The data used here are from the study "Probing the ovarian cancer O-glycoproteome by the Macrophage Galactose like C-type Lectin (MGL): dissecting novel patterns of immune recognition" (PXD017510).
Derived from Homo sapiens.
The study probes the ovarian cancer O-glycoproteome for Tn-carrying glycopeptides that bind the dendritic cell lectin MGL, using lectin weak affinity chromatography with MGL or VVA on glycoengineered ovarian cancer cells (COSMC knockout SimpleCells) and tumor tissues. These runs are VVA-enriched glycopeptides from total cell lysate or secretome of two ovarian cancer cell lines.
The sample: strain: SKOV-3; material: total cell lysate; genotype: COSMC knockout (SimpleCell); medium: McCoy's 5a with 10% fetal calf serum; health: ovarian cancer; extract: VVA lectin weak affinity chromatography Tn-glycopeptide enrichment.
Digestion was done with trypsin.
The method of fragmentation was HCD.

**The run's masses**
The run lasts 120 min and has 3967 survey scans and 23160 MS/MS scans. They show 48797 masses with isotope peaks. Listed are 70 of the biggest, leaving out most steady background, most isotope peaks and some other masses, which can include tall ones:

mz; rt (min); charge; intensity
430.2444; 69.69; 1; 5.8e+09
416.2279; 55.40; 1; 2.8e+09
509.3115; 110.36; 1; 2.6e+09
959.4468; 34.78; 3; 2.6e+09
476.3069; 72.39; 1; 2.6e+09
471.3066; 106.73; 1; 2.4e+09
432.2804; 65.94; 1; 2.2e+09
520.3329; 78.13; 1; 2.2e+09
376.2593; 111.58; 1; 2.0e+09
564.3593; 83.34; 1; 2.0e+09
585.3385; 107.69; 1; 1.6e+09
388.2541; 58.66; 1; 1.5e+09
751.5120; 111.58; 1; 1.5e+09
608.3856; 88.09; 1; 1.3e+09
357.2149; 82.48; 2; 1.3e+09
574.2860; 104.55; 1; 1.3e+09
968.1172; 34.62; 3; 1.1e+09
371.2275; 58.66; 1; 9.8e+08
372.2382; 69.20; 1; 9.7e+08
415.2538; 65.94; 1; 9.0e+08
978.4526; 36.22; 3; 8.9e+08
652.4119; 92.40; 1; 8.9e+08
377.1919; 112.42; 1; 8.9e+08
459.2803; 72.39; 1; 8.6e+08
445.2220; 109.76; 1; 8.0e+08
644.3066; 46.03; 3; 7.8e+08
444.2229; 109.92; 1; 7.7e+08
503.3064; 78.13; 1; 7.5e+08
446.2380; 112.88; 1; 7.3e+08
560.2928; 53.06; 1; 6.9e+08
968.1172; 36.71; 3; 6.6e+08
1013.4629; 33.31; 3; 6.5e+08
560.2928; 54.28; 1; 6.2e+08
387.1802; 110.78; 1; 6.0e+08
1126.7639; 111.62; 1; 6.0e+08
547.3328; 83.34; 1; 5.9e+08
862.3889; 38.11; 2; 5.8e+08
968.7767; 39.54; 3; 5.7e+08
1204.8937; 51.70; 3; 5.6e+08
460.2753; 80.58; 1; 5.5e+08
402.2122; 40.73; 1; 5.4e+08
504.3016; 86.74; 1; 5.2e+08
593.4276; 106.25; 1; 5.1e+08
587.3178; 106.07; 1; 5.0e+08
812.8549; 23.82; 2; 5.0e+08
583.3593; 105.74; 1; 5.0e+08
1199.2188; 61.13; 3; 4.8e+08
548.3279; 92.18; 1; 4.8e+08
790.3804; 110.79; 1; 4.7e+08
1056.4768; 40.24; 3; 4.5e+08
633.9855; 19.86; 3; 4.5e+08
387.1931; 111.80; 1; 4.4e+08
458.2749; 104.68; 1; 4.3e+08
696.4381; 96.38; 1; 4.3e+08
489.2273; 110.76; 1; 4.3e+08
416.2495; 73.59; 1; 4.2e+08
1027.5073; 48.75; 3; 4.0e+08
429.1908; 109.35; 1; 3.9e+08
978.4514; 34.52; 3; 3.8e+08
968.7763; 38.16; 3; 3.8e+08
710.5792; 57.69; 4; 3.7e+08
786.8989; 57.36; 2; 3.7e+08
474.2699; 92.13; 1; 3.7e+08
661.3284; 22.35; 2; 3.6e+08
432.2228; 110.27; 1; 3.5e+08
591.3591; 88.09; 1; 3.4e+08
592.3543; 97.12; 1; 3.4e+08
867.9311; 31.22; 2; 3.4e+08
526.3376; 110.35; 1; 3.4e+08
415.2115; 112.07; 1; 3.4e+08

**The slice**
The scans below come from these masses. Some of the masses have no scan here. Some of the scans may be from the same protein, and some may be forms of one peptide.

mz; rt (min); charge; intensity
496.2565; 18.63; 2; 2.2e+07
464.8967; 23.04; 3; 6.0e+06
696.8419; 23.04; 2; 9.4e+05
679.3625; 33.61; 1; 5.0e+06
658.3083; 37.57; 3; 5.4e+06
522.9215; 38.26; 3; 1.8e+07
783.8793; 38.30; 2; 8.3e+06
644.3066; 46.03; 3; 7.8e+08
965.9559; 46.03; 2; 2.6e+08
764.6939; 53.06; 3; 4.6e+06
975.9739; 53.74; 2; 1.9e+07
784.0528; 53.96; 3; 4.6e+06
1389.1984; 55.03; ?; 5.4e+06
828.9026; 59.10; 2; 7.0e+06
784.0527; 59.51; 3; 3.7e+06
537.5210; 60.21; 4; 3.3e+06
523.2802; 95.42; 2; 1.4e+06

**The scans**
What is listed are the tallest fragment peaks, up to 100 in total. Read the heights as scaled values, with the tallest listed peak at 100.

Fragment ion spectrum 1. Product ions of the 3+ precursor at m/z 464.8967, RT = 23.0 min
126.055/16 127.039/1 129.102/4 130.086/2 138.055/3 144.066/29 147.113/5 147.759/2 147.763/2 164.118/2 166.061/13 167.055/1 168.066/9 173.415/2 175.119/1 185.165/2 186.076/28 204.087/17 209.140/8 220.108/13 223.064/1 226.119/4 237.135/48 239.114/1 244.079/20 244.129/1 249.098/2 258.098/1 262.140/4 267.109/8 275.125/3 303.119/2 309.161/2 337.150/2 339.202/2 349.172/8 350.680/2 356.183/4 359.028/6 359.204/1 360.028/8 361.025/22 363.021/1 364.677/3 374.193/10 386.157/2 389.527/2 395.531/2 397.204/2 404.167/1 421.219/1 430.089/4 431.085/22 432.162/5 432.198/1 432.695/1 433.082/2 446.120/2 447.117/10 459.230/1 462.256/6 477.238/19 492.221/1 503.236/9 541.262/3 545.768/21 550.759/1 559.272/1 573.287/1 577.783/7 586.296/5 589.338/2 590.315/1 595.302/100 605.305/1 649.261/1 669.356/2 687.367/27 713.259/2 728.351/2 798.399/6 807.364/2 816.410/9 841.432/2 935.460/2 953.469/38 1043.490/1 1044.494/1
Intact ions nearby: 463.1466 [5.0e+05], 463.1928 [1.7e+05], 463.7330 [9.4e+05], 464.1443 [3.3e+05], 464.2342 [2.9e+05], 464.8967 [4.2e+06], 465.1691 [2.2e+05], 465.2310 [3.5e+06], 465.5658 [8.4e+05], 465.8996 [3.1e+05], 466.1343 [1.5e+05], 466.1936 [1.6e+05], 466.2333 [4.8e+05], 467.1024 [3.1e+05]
Leading candidate: no peptide assigned

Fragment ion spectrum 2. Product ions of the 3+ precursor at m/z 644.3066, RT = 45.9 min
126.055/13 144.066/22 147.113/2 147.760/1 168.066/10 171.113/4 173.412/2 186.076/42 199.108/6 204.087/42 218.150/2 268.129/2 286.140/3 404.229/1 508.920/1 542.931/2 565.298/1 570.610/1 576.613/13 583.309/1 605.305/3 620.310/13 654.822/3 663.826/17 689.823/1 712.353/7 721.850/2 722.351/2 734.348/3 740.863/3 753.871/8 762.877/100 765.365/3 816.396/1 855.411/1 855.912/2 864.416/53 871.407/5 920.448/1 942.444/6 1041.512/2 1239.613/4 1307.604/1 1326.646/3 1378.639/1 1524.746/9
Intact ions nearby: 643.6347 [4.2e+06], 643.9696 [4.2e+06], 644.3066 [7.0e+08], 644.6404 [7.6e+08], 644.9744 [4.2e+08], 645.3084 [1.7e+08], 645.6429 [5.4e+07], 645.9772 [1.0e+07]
Leading candidate: T(+203.08)PS(+203.08)PTVAHESNWAK (0.35)
What each peak is:
- 147.113: y1
- 218.150: y2
- 404.229: y3
- 605.305: y5
- 734.348: y6
- 871.407: y7
- 942.444: y8
- 1041.512: y9
- 1239.613: y11
- 620.310: y11^2+
- 765.365: y12^2+
- 542.931: y13^3+

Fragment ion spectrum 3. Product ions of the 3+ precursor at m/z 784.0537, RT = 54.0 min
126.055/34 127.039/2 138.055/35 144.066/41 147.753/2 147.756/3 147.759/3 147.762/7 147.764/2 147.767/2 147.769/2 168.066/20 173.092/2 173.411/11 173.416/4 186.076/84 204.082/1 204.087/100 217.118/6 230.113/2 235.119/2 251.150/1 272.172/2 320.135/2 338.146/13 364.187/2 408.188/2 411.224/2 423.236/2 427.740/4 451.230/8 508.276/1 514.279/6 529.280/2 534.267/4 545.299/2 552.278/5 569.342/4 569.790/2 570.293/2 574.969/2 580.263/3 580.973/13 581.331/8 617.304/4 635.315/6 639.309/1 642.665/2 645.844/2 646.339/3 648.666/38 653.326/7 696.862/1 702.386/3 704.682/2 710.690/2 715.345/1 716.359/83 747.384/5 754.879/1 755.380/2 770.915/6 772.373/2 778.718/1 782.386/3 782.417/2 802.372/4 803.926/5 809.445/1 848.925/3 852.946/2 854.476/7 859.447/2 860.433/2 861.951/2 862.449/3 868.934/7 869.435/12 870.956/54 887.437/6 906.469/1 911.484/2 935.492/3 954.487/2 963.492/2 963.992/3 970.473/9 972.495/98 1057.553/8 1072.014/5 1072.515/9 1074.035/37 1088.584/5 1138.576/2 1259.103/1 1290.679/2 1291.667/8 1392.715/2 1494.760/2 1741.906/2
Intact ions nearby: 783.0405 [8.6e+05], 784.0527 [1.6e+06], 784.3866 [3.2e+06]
Leading candidate: AEHLTTPHPTSPLSPR with O-linked sugar of composition HexNAc3 (+609.238 Da); the site is not settled (0.90)
What each peak is:
- 272.172: y2
- 569.342: y5
- 854.476: y8
- 427.740: y8^2+
- 1088.584: y10
- 1290.679: y12
- 645.844: y12^2+
- 702.386: y13^2+
- 770.915: y14^2+
- 514.279: y14^3+
- 338.146: b3
- 451.230: b4
- 552.278: b5
- 653.326: b6
- 887.437: b8
- 635.315: b12^2+
- 320.135: b3-H2O
- 534.267: b5-H2O
- 869.435: b8-H2O
- 173.092: a2
- 423.236: a4
- 859.447: a8
- 138.055: ox HexNAc fragment
- 144.066: ox HexNAc fragment
- 168.066: ox HexNAc-2H2O
- 186.076: ox HexNAc-H2O
- 204.087: ox HexNAc
- 580.973: Y0^3+
- 648.666: Y1^3+
- 870.956: Y0^2+
- 972.495: Y1^2+
- 235.119: PH internal
- 251.150: HL internal
- 617.304: PHPTSP internal

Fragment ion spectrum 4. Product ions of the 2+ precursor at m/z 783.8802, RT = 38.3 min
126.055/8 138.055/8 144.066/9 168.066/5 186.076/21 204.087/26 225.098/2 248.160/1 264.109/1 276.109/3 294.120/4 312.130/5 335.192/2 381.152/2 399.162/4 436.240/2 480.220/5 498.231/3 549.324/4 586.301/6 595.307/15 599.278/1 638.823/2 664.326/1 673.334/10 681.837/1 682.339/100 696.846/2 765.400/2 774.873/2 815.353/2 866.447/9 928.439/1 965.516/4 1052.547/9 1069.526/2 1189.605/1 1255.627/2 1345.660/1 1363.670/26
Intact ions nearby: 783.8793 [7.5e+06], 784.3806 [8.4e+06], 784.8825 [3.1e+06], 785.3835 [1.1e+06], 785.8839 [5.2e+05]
Leading candidate: SSHSVTTDLTSTK plus O-linked sugar of composition HexNAc1 (+203.079 Da), site not determined (0.90)
What each peak is:
- 248.160: y2
- 335.192: y3
- 436.240: y4
- 549.324: y5
- 765.400: y7
- 866.447: y8
- 965.516: y9
- 1052.547: y10
- 1189.605: y11
- 595.307: y11^2+
- 638.823: y12^2+
- 312.130: b3
- 399.162: b4
- 498.231: b5
- 599.278: b6
- 815.353: b8
- 928.439: b9
- 586.301: y11-H2O^2+
- 294.120: b3-H2O
- 381.152: b4-H2O
- 480.220: b5-H2O
- 138.055: ox HexNAc fragment
- 144.066: ox HexNAc fragment
- 168.066: ox HexNAc-2H2O
- 186.076: ox HexNAc-H2O
- 204.087: ox HexNAc
- 682.339: Y0^2+
- 1363.670: Y0
- 225.098: SH internal

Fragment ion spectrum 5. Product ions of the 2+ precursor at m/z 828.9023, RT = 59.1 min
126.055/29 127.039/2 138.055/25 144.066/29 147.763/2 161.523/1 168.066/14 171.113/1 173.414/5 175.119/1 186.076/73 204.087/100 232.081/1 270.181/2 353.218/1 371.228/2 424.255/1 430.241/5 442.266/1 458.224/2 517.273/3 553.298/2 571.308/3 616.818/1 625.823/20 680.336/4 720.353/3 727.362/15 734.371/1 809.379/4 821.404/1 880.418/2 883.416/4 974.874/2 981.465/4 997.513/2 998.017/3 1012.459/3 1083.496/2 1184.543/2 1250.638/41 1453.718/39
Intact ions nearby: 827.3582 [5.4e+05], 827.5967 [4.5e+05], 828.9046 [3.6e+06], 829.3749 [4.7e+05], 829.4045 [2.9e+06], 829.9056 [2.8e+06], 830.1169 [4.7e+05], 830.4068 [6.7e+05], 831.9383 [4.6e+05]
Leading candidate: LGVTAEYSPASR, carrying O-linked sugar of composition HexNAc2 (+406.159 Da) at an undetermined site (0.90)
What each peak is:
- 175.119: y1
- 430.241: y4
- 517.273: y5
- 680.336: y6
- 809.379: y7
- 880.418: y8
- 981.465: y9
- 171.113: b2
- 270.181: b3
- 371.228: b4
- 442.266: b5
- 571.308: b6
- 734.371: b7
- 821.404: b8
- 353.218: b4-H2O
- 424.255: b5-H2O
- 553.298: b6-H2O
- 138.055: ox HexNAc fragment
- 144.066: ox HexNAc fragment
- 168.066: ox HexNAc-2H2O
- 186.076: ox HexNAc-H2O
- 204.087: ox HexNAc
- 625.823: Y0^2+
- 727.362: Y1^2+
- 1250.638: Y0
- 1453.718: Y1

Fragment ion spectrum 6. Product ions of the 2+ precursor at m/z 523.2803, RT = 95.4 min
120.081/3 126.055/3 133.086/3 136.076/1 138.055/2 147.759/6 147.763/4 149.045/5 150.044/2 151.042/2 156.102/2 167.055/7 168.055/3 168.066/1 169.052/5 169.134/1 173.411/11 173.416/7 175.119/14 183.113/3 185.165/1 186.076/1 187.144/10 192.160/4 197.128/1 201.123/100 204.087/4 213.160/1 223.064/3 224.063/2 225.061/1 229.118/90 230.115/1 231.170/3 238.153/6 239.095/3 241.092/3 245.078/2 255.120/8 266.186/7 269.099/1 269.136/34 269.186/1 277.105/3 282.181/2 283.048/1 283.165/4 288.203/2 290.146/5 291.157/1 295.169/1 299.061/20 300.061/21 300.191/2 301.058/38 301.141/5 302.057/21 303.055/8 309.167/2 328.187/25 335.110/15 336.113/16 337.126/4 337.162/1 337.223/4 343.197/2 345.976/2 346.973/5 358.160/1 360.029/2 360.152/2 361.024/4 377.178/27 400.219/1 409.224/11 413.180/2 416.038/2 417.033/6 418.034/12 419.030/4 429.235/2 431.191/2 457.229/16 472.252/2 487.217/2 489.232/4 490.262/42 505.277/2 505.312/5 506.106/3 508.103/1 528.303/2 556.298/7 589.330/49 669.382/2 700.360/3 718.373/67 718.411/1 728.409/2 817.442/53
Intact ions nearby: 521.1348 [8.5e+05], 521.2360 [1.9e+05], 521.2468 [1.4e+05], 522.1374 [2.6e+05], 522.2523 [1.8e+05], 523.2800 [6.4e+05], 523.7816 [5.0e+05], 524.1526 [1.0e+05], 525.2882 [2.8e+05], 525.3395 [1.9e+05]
Leading candidate: DIVEVLSDR (0.99)
What each peak is:
- 175.119: y1
- 290.146: y2
- 377.178: y3
- 490.262: y4
- 589.330: y5
- 295.169: y5^2+
- 718.373: y6
- 817.442: y7
- 409.224: y7^2+
- 229.118: b2
- 328.187: b3
- 457.229: b4
- 556.298: b5
- 669.382: b6
- 360.152: y3-NH3
- 472.252: y4-H2O
- 700.360: y6-H2O
- 400.219: y7-H2O^2+
- 201.123: a2
- 300.191: a3
- 429.235: a4
- 528.303: a5
- 185.165: IV-CO internal
- 213.160: IV internal

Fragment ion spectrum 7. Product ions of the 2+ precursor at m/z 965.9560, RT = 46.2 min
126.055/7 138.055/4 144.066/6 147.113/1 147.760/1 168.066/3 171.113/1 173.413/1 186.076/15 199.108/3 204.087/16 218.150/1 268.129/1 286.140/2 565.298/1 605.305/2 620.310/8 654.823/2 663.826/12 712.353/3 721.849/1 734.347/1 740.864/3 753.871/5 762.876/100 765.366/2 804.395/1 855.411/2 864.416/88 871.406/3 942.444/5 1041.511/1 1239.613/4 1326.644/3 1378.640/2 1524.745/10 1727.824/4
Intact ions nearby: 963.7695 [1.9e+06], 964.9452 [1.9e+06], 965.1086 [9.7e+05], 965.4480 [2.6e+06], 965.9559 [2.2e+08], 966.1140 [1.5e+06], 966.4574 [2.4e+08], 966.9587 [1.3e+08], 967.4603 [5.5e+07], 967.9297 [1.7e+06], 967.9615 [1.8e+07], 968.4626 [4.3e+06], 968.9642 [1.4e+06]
Leading candidate: T(+203.08)PS(+203.08)PTVAHESNWAK (0.35)
What each peak is:
- 147.113: y1
- 218.150: y2
- 605.305: y5
- 734.347: y6
- 871.406: y7
- 942.444: y8
- 1041.511: y9
- 1239.613: y11
- 620.310: y11^2+
- 765.366: y12^2+

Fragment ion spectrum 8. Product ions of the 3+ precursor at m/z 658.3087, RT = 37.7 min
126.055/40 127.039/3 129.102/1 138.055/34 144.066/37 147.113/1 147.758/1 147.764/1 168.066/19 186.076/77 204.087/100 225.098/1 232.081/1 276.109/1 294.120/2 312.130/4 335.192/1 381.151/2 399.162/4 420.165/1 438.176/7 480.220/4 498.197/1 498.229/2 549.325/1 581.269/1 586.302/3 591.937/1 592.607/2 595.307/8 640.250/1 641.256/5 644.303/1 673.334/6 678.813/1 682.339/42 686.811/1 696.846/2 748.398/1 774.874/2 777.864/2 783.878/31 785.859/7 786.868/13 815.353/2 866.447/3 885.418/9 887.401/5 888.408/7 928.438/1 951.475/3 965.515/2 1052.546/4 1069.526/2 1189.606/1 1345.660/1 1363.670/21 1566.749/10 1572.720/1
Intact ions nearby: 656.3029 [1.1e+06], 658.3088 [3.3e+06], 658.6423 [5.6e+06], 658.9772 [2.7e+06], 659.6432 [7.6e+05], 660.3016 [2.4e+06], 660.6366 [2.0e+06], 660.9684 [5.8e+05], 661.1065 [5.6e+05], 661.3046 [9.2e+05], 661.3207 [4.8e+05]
Leading candidate: SSHSVTTDLTSTK, carrying O-linked sugar of composition HexNAc3 (+609.238 Da) at an undetermined site (0.90)
What each peak is:
- 147.113: y1
- 335.192: y3
- 549.325: y5
- 866.447: y8
- 965.515: y9
- 1052.546: y10
- 1189.606: y11
- 595.307: y11^2+
- 312.130: b3
- 399.162: b4
- 498.229: b5
- 815.353: b8
- 928.438: b9
- 129.102: y1-H2O
- 586.302: y11-H2O^2+
- 294.120: b3-H2O
- 381.151: b4-H2O
- 480.220: b5-H2O
- 581.269: b6-H2O
- 138.055: ox HexNAc fragment
- 144.066: ox HexNAc fragment
- 168.066: ox HexNAc-2H2O
- 186.076: ox HexNAc-H2O
- 204.087: ox HexNAc
- 682.339: Y0^2+
- 783.878: Y1^2+
- 1363.670: Y0
- 1566.749: Y1
- 225.098: SH internal

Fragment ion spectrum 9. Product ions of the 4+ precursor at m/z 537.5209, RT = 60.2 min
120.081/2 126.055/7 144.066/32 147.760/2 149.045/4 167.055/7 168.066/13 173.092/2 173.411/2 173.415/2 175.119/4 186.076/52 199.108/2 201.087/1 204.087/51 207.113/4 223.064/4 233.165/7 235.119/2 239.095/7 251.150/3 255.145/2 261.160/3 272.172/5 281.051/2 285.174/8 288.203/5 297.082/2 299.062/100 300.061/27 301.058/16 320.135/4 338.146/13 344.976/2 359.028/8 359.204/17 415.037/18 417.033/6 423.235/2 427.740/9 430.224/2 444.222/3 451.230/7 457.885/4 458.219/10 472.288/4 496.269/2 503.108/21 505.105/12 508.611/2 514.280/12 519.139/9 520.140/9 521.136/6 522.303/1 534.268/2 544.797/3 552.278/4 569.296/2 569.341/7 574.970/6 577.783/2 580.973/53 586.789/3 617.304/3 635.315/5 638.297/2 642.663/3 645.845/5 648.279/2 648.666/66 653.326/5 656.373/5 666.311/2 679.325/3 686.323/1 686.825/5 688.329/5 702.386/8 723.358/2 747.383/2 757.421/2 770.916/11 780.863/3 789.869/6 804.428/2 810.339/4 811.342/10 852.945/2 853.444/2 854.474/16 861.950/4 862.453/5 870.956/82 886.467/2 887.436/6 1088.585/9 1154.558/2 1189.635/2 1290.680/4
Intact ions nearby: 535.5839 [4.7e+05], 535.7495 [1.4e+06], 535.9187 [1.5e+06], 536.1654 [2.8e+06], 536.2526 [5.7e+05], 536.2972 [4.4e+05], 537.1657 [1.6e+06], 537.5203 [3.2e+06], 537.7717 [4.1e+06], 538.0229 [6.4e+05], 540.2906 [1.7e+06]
Leading candidate: AEHLT(+203.08)T(+203.08)PHPTSPLSPR (0.35)
What each peak is:
- 175.119: y1
- 272.172: y2
- 359.204: y3
- 472.288: y4
- 569.341: y5
- 285.174: y5^2+
- 656.373: y6
- 757.421: y7
- 854.474: y8
- 427.740: y8^2+
- 496.269: y9^2+
- 1088.585: y10
- 544.797: y10^2+
- 201.087: b2
- 338.146: b3
- 451.230: b4
- 789.869: b11^2+
- 255.145: y2-NH3
- 320.135: b3-H2O
- 638.297: b8-H2O^2+
- 686.825: b9-H2O^2+
- 780.863: b11-H2O^2+
- 173.092: a2
- 423.235: a4

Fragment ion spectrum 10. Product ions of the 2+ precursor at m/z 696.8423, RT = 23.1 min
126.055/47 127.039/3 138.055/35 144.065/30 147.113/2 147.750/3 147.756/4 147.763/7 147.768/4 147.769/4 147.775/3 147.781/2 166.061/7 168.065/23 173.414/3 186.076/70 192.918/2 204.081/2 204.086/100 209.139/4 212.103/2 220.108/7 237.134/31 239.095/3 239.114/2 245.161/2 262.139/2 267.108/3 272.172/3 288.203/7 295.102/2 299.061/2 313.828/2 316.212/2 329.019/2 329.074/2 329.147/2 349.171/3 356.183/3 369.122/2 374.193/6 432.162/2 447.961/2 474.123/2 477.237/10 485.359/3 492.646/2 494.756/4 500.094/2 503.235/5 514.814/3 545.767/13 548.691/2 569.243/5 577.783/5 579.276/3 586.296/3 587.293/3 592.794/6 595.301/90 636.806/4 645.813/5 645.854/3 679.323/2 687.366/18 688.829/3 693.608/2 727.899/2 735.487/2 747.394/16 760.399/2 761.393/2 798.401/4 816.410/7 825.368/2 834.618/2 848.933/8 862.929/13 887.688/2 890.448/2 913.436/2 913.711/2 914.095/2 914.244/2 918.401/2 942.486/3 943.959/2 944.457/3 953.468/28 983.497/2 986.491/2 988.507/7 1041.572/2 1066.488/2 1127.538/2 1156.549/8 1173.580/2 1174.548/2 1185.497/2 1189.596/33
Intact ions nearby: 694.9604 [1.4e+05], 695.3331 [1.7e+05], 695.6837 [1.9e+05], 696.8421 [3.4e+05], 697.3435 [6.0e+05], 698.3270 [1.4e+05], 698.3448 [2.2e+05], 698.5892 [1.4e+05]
Leading candidate: VHHEPQLS(+203.08)DK (0.90)
What each peak is:
- 147.113: y1
- 262.139: y2
- 349.171: y3
- 687.366: y6
- 816.410: y7
- 953.468: y8
- 477.237: y8^2+
- 545.767: y9^2+
- 237.134: b2
- 374.193: b3
- 503.235: b4
- 798.401: y7-H2O
- 356.183: b3-H2O
- 209.139: a2
- 138.055: ox HexNAc fragment
- 144.065: ox HexNAc fragment
- 168.065: ox HexNAc-2H2O
- 186.076: ox HexNAc-H2O
- 204.086: ox HexNAc
- 595.301: Y0^2+
- 1189.596: Y0
- 239.114: HE-CO internal
- 267.108: HE internal

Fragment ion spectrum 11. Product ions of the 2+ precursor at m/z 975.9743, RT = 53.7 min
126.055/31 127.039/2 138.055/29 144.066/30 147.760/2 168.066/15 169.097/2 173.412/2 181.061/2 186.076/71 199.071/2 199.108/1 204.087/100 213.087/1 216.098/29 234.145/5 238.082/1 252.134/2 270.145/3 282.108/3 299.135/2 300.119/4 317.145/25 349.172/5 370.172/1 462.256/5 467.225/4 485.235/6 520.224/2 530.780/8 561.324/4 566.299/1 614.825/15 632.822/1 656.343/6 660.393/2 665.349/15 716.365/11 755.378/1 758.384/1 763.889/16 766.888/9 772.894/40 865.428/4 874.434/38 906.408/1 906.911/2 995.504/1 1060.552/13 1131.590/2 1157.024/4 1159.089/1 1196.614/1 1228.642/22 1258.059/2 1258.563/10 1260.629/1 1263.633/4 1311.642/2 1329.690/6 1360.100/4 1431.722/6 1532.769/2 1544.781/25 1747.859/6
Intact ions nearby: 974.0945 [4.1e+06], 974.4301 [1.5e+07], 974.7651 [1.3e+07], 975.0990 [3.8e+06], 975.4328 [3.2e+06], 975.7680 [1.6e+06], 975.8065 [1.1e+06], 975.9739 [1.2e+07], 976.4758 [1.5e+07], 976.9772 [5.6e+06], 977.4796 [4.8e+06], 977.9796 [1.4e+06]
Leading candidate: SQTPAPSSEVVLDSK and O-linked sugar of composition HexNAc2 (+406.159 Da), position not fixed by the fragments (0.90)
What each peak is:
- 234.145: y2
- 349.172: y3
- 462.256: y4
- 561.324: y5
- 660.393: y6
- 1060.552: y10
- 530.780: y10^2+
- 1131.590: y11
- 566.299: y11^2+
- 1228.642: y12
- 614.825: y12^2+
- 1329.690: y13
- 665.349: y13^2+
- 216.098: b2
- 317.145: b3
- 485.235: b5
- 1196.614: b12
- 1311.642: b13
- 656.343: y13-H2O^2+
- 199.071: b2-NH3
- 299.135: b3-H2O
- 300.119: b3-NH3
- 467.225: b5-H2O
- 138.055: ox HexNAc fragment
- 144.066: ox HexNAc fragment
- 168.066: ox HexNAc-2H2O
- 186.076: ox HexNAc-H2O
- 204.087: ox HexNAc
- 772.894: Y0^2+
- 874.434: Y1^2+
- 1544.781: Y0
- 1747.859: Y1
- 169.097: PA internal
- 199.108: TP internal
- 252.134: TPA-H2O internal
- 270.145: TPA internal

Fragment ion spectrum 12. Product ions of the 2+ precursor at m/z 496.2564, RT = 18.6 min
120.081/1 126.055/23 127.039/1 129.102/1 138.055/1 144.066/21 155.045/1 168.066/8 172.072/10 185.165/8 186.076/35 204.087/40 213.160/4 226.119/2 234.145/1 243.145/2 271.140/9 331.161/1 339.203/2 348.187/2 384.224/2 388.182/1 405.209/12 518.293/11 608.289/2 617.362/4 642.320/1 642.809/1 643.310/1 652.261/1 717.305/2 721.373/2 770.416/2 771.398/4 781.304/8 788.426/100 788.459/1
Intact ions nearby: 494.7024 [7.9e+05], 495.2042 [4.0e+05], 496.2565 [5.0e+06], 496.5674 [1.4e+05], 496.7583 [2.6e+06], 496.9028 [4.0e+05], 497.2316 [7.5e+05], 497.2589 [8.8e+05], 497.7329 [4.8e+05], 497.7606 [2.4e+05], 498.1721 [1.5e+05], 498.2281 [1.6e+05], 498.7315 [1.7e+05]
Leading candidate: unknown

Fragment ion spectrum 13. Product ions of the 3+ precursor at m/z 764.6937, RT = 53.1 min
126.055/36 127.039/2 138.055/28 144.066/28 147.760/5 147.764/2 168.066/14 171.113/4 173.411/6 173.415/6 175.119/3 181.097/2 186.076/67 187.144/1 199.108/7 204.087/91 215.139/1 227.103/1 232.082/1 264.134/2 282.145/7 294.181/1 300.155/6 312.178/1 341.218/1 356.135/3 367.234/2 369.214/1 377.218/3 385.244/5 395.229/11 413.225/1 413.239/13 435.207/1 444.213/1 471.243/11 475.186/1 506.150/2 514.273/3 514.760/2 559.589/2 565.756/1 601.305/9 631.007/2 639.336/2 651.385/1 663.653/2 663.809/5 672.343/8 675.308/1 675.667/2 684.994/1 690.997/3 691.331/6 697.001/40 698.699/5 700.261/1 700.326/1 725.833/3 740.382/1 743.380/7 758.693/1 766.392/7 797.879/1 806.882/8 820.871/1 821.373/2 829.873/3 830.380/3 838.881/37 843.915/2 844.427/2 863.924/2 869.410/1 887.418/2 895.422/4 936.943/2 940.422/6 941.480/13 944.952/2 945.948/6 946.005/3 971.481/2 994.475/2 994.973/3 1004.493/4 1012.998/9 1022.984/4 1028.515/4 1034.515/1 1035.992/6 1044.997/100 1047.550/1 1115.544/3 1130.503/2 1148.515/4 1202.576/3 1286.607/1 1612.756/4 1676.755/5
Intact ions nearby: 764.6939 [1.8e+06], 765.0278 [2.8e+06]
Leading candidate: TPTLPETM(+15.99)SSSPTAASTTHR, carrying O-linked sugar of composition HexNAc1 (+203.079 Da) at an undetermined site (0.90)
What each peak is:
- 175.119: y1
- 312.178: y2
- 413.225: y3
- 514.273: y4
- 601.305: y5
- 672.343: y6
- 743.380: y7
- 844.427: y8
- 941.480: y9
- 471.243: y9^2+
- 1028.515: y10
- 514.760: y10^2+
- 1115.544: y11
- 1202.576: y12
- 675.308: y13^2+
- 725.833: y14^2+
- 838.881: y16^2+
- 895.422: y17^2+
- 945.948: y18^2+
- 994.475: y19^2+
- 199.108: b2
- 300.155: b3
- 413.239: b4
- 639.336: b6
- 740.382: b7
- 887.418: b8
- 1148.515: b11
- 1676.755: b17
- 1612.756: y16-CH4SO
- 806.882: y16-CH4SO^2+
- 829.873: y16-H2O^2+
- 936.943: y18-H2O^2+
- 181.097: b2-H2O
- 282.145: b3-H2O
- 395.229: b4-H2O
- 869.410: b8-H2O
- 1130.503: b11-H2O
- 171.113: a2
- 385.244: a4
- 138.055: ox HexNAc fragment
- 144.066: ox HexNAc fragment
- 168.066: ox HexNAc-2H2O
- 186.076: ox HexNAc-H2O
- 204.087: ox HexNAc
- 697.001: Y0^3+
- 1044.997: Y0^2+
- 187.144: TL-CO internal
- 215.139: TL internal
- 227.103: PE internal
- 475.186: PETM(+15.99) internal
- 830.380: y16-H2O^2+ isotope
- 994.973: y19^2+ isotope

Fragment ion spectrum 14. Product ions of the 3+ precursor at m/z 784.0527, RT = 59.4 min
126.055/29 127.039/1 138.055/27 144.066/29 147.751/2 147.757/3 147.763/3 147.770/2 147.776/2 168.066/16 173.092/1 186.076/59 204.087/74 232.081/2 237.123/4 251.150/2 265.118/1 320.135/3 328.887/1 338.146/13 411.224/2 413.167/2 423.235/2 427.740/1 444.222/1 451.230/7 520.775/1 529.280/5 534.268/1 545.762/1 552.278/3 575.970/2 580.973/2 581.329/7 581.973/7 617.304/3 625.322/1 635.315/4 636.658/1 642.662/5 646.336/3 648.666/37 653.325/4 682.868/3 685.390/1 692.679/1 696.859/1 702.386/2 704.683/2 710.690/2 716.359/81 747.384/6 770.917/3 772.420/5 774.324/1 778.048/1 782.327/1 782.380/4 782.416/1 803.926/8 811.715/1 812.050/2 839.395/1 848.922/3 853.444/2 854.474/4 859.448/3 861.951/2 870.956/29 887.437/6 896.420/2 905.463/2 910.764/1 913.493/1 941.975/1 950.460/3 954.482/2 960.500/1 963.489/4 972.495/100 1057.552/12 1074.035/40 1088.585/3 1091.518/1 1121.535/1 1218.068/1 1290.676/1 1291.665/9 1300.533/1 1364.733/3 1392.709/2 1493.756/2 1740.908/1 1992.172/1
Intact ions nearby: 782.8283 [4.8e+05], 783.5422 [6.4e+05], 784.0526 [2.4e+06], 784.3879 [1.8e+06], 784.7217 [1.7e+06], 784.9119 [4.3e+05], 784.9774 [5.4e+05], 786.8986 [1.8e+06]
Leading candidate: AEHLTTPHPTSPLSPR + O-linked sugar of composition HexNAc3 (+609.238 Da) (site open) (0.90)
What each peak is:
- 854.474: y8
- 427.740: y8^2+
- 1088.585: y10
- 1290.676: y12
- 702.386: y13^2+
- 770.917: y14^2+
- 338.146: b3
- 451.230: b4
- 552.278: b5
- 653.325: b6
- 887.437: b8
- 444.222: b8^2+
- 635.315: b12^2+
- 320.135: b3-H2O
- 534.268: b5-H2O
- 173.092: a2
- 423.235: a4
- 859.448: a8
- 138.055: ox HexNAc fragment
- 144.066: ox HexNAc fragment
- 168.066: ox HexNAc-2H2O
- 186.076: ox HexNAc-H2O
- 204.087: ox HexNAc
- 580.973: Y0^3+
- 648.666: Y1^3+
- 870.956: Y0^2+
- 972.495: Y1^2+
- 1740.908: Y0
- 251.150: HL internal
- 617.304: PHPTSP internal

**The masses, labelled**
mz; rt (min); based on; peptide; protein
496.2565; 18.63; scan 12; unassigned; -
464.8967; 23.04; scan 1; unassigned; -
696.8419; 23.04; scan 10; VHHEPQLS(+203.08)DK; CALU
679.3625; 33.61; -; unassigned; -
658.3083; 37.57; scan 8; SSHSVTTDLTSTK with O-linked sugar of composition HexNAc3 (+609.238 Da) (unlocalised); PODXL
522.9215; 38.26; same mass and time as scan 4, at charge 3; SSHSVTTDLTSTK plus O-linked sugar of composition HexNAc1 (+203.079 Da), site not determined; PODXL
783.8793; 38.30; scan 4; SSHSVTTDLTSTK plus O-linked sugar of composition HexNAc1 (+203.079 Da), site not determined; PODXL
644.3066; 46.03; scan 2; T(+203.08)PS(+203.08)PTVAHESNWAK (only a guess); PODXL, if the peptide is right
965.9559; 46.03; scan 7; T(+203.08)PS(+203.08)PTVAHESNWAK (only a guess); PODXL, if the peptide is right
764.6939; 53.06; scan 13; TPTLPETM(+15.99)SSSPTAASTTHR with O-linked sugar of composition HexNAc1 (+203.079 Da) (unlocalised); PODXL
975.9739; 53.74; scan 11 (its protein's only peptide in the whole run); SQTPAPSSEVVLDSK and O-linked sugar of composition HexNAc2 (+406.159 Da), position not fixed by the fragments; GOLM1 (rests on one peptide)
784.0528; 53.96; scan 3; AEHLTTPHPTSPLSPR, carrying O-linked sugar of composition HexNAc3 (+609.238 Da) at an undetermined site; PODXL
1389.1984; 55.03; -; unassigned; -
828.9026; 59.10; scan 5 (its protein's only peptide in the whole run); LGVTAEYSPASR and O-linked sugar of composition HexNAc2 (+406.159 Da), position not fixed by the fragments; HEG1 (rests on one peptide)
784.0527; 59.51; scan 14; AEHLTTPHPTSPLSPR and O-linked sugar of composition HexNAc3 (+609.238 Da), position not fixed by the fragments; PODXL
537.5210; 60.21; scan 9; AEHLT(+203.08)T(+203.08)PHPTSPLSPR (only a guess); PODXL, if the peptide is right
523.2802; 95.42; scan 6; DIVEVLSDR; UGT1A6

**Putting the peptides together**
- Scans 3, 4, 8, 13 and 14: 3 peptides of Podocalyxin (PODXL, O00592). These scans cover residues 162-190 and 307-326 of its 558 residues. Scans 2, 7 and 9 may belong here too.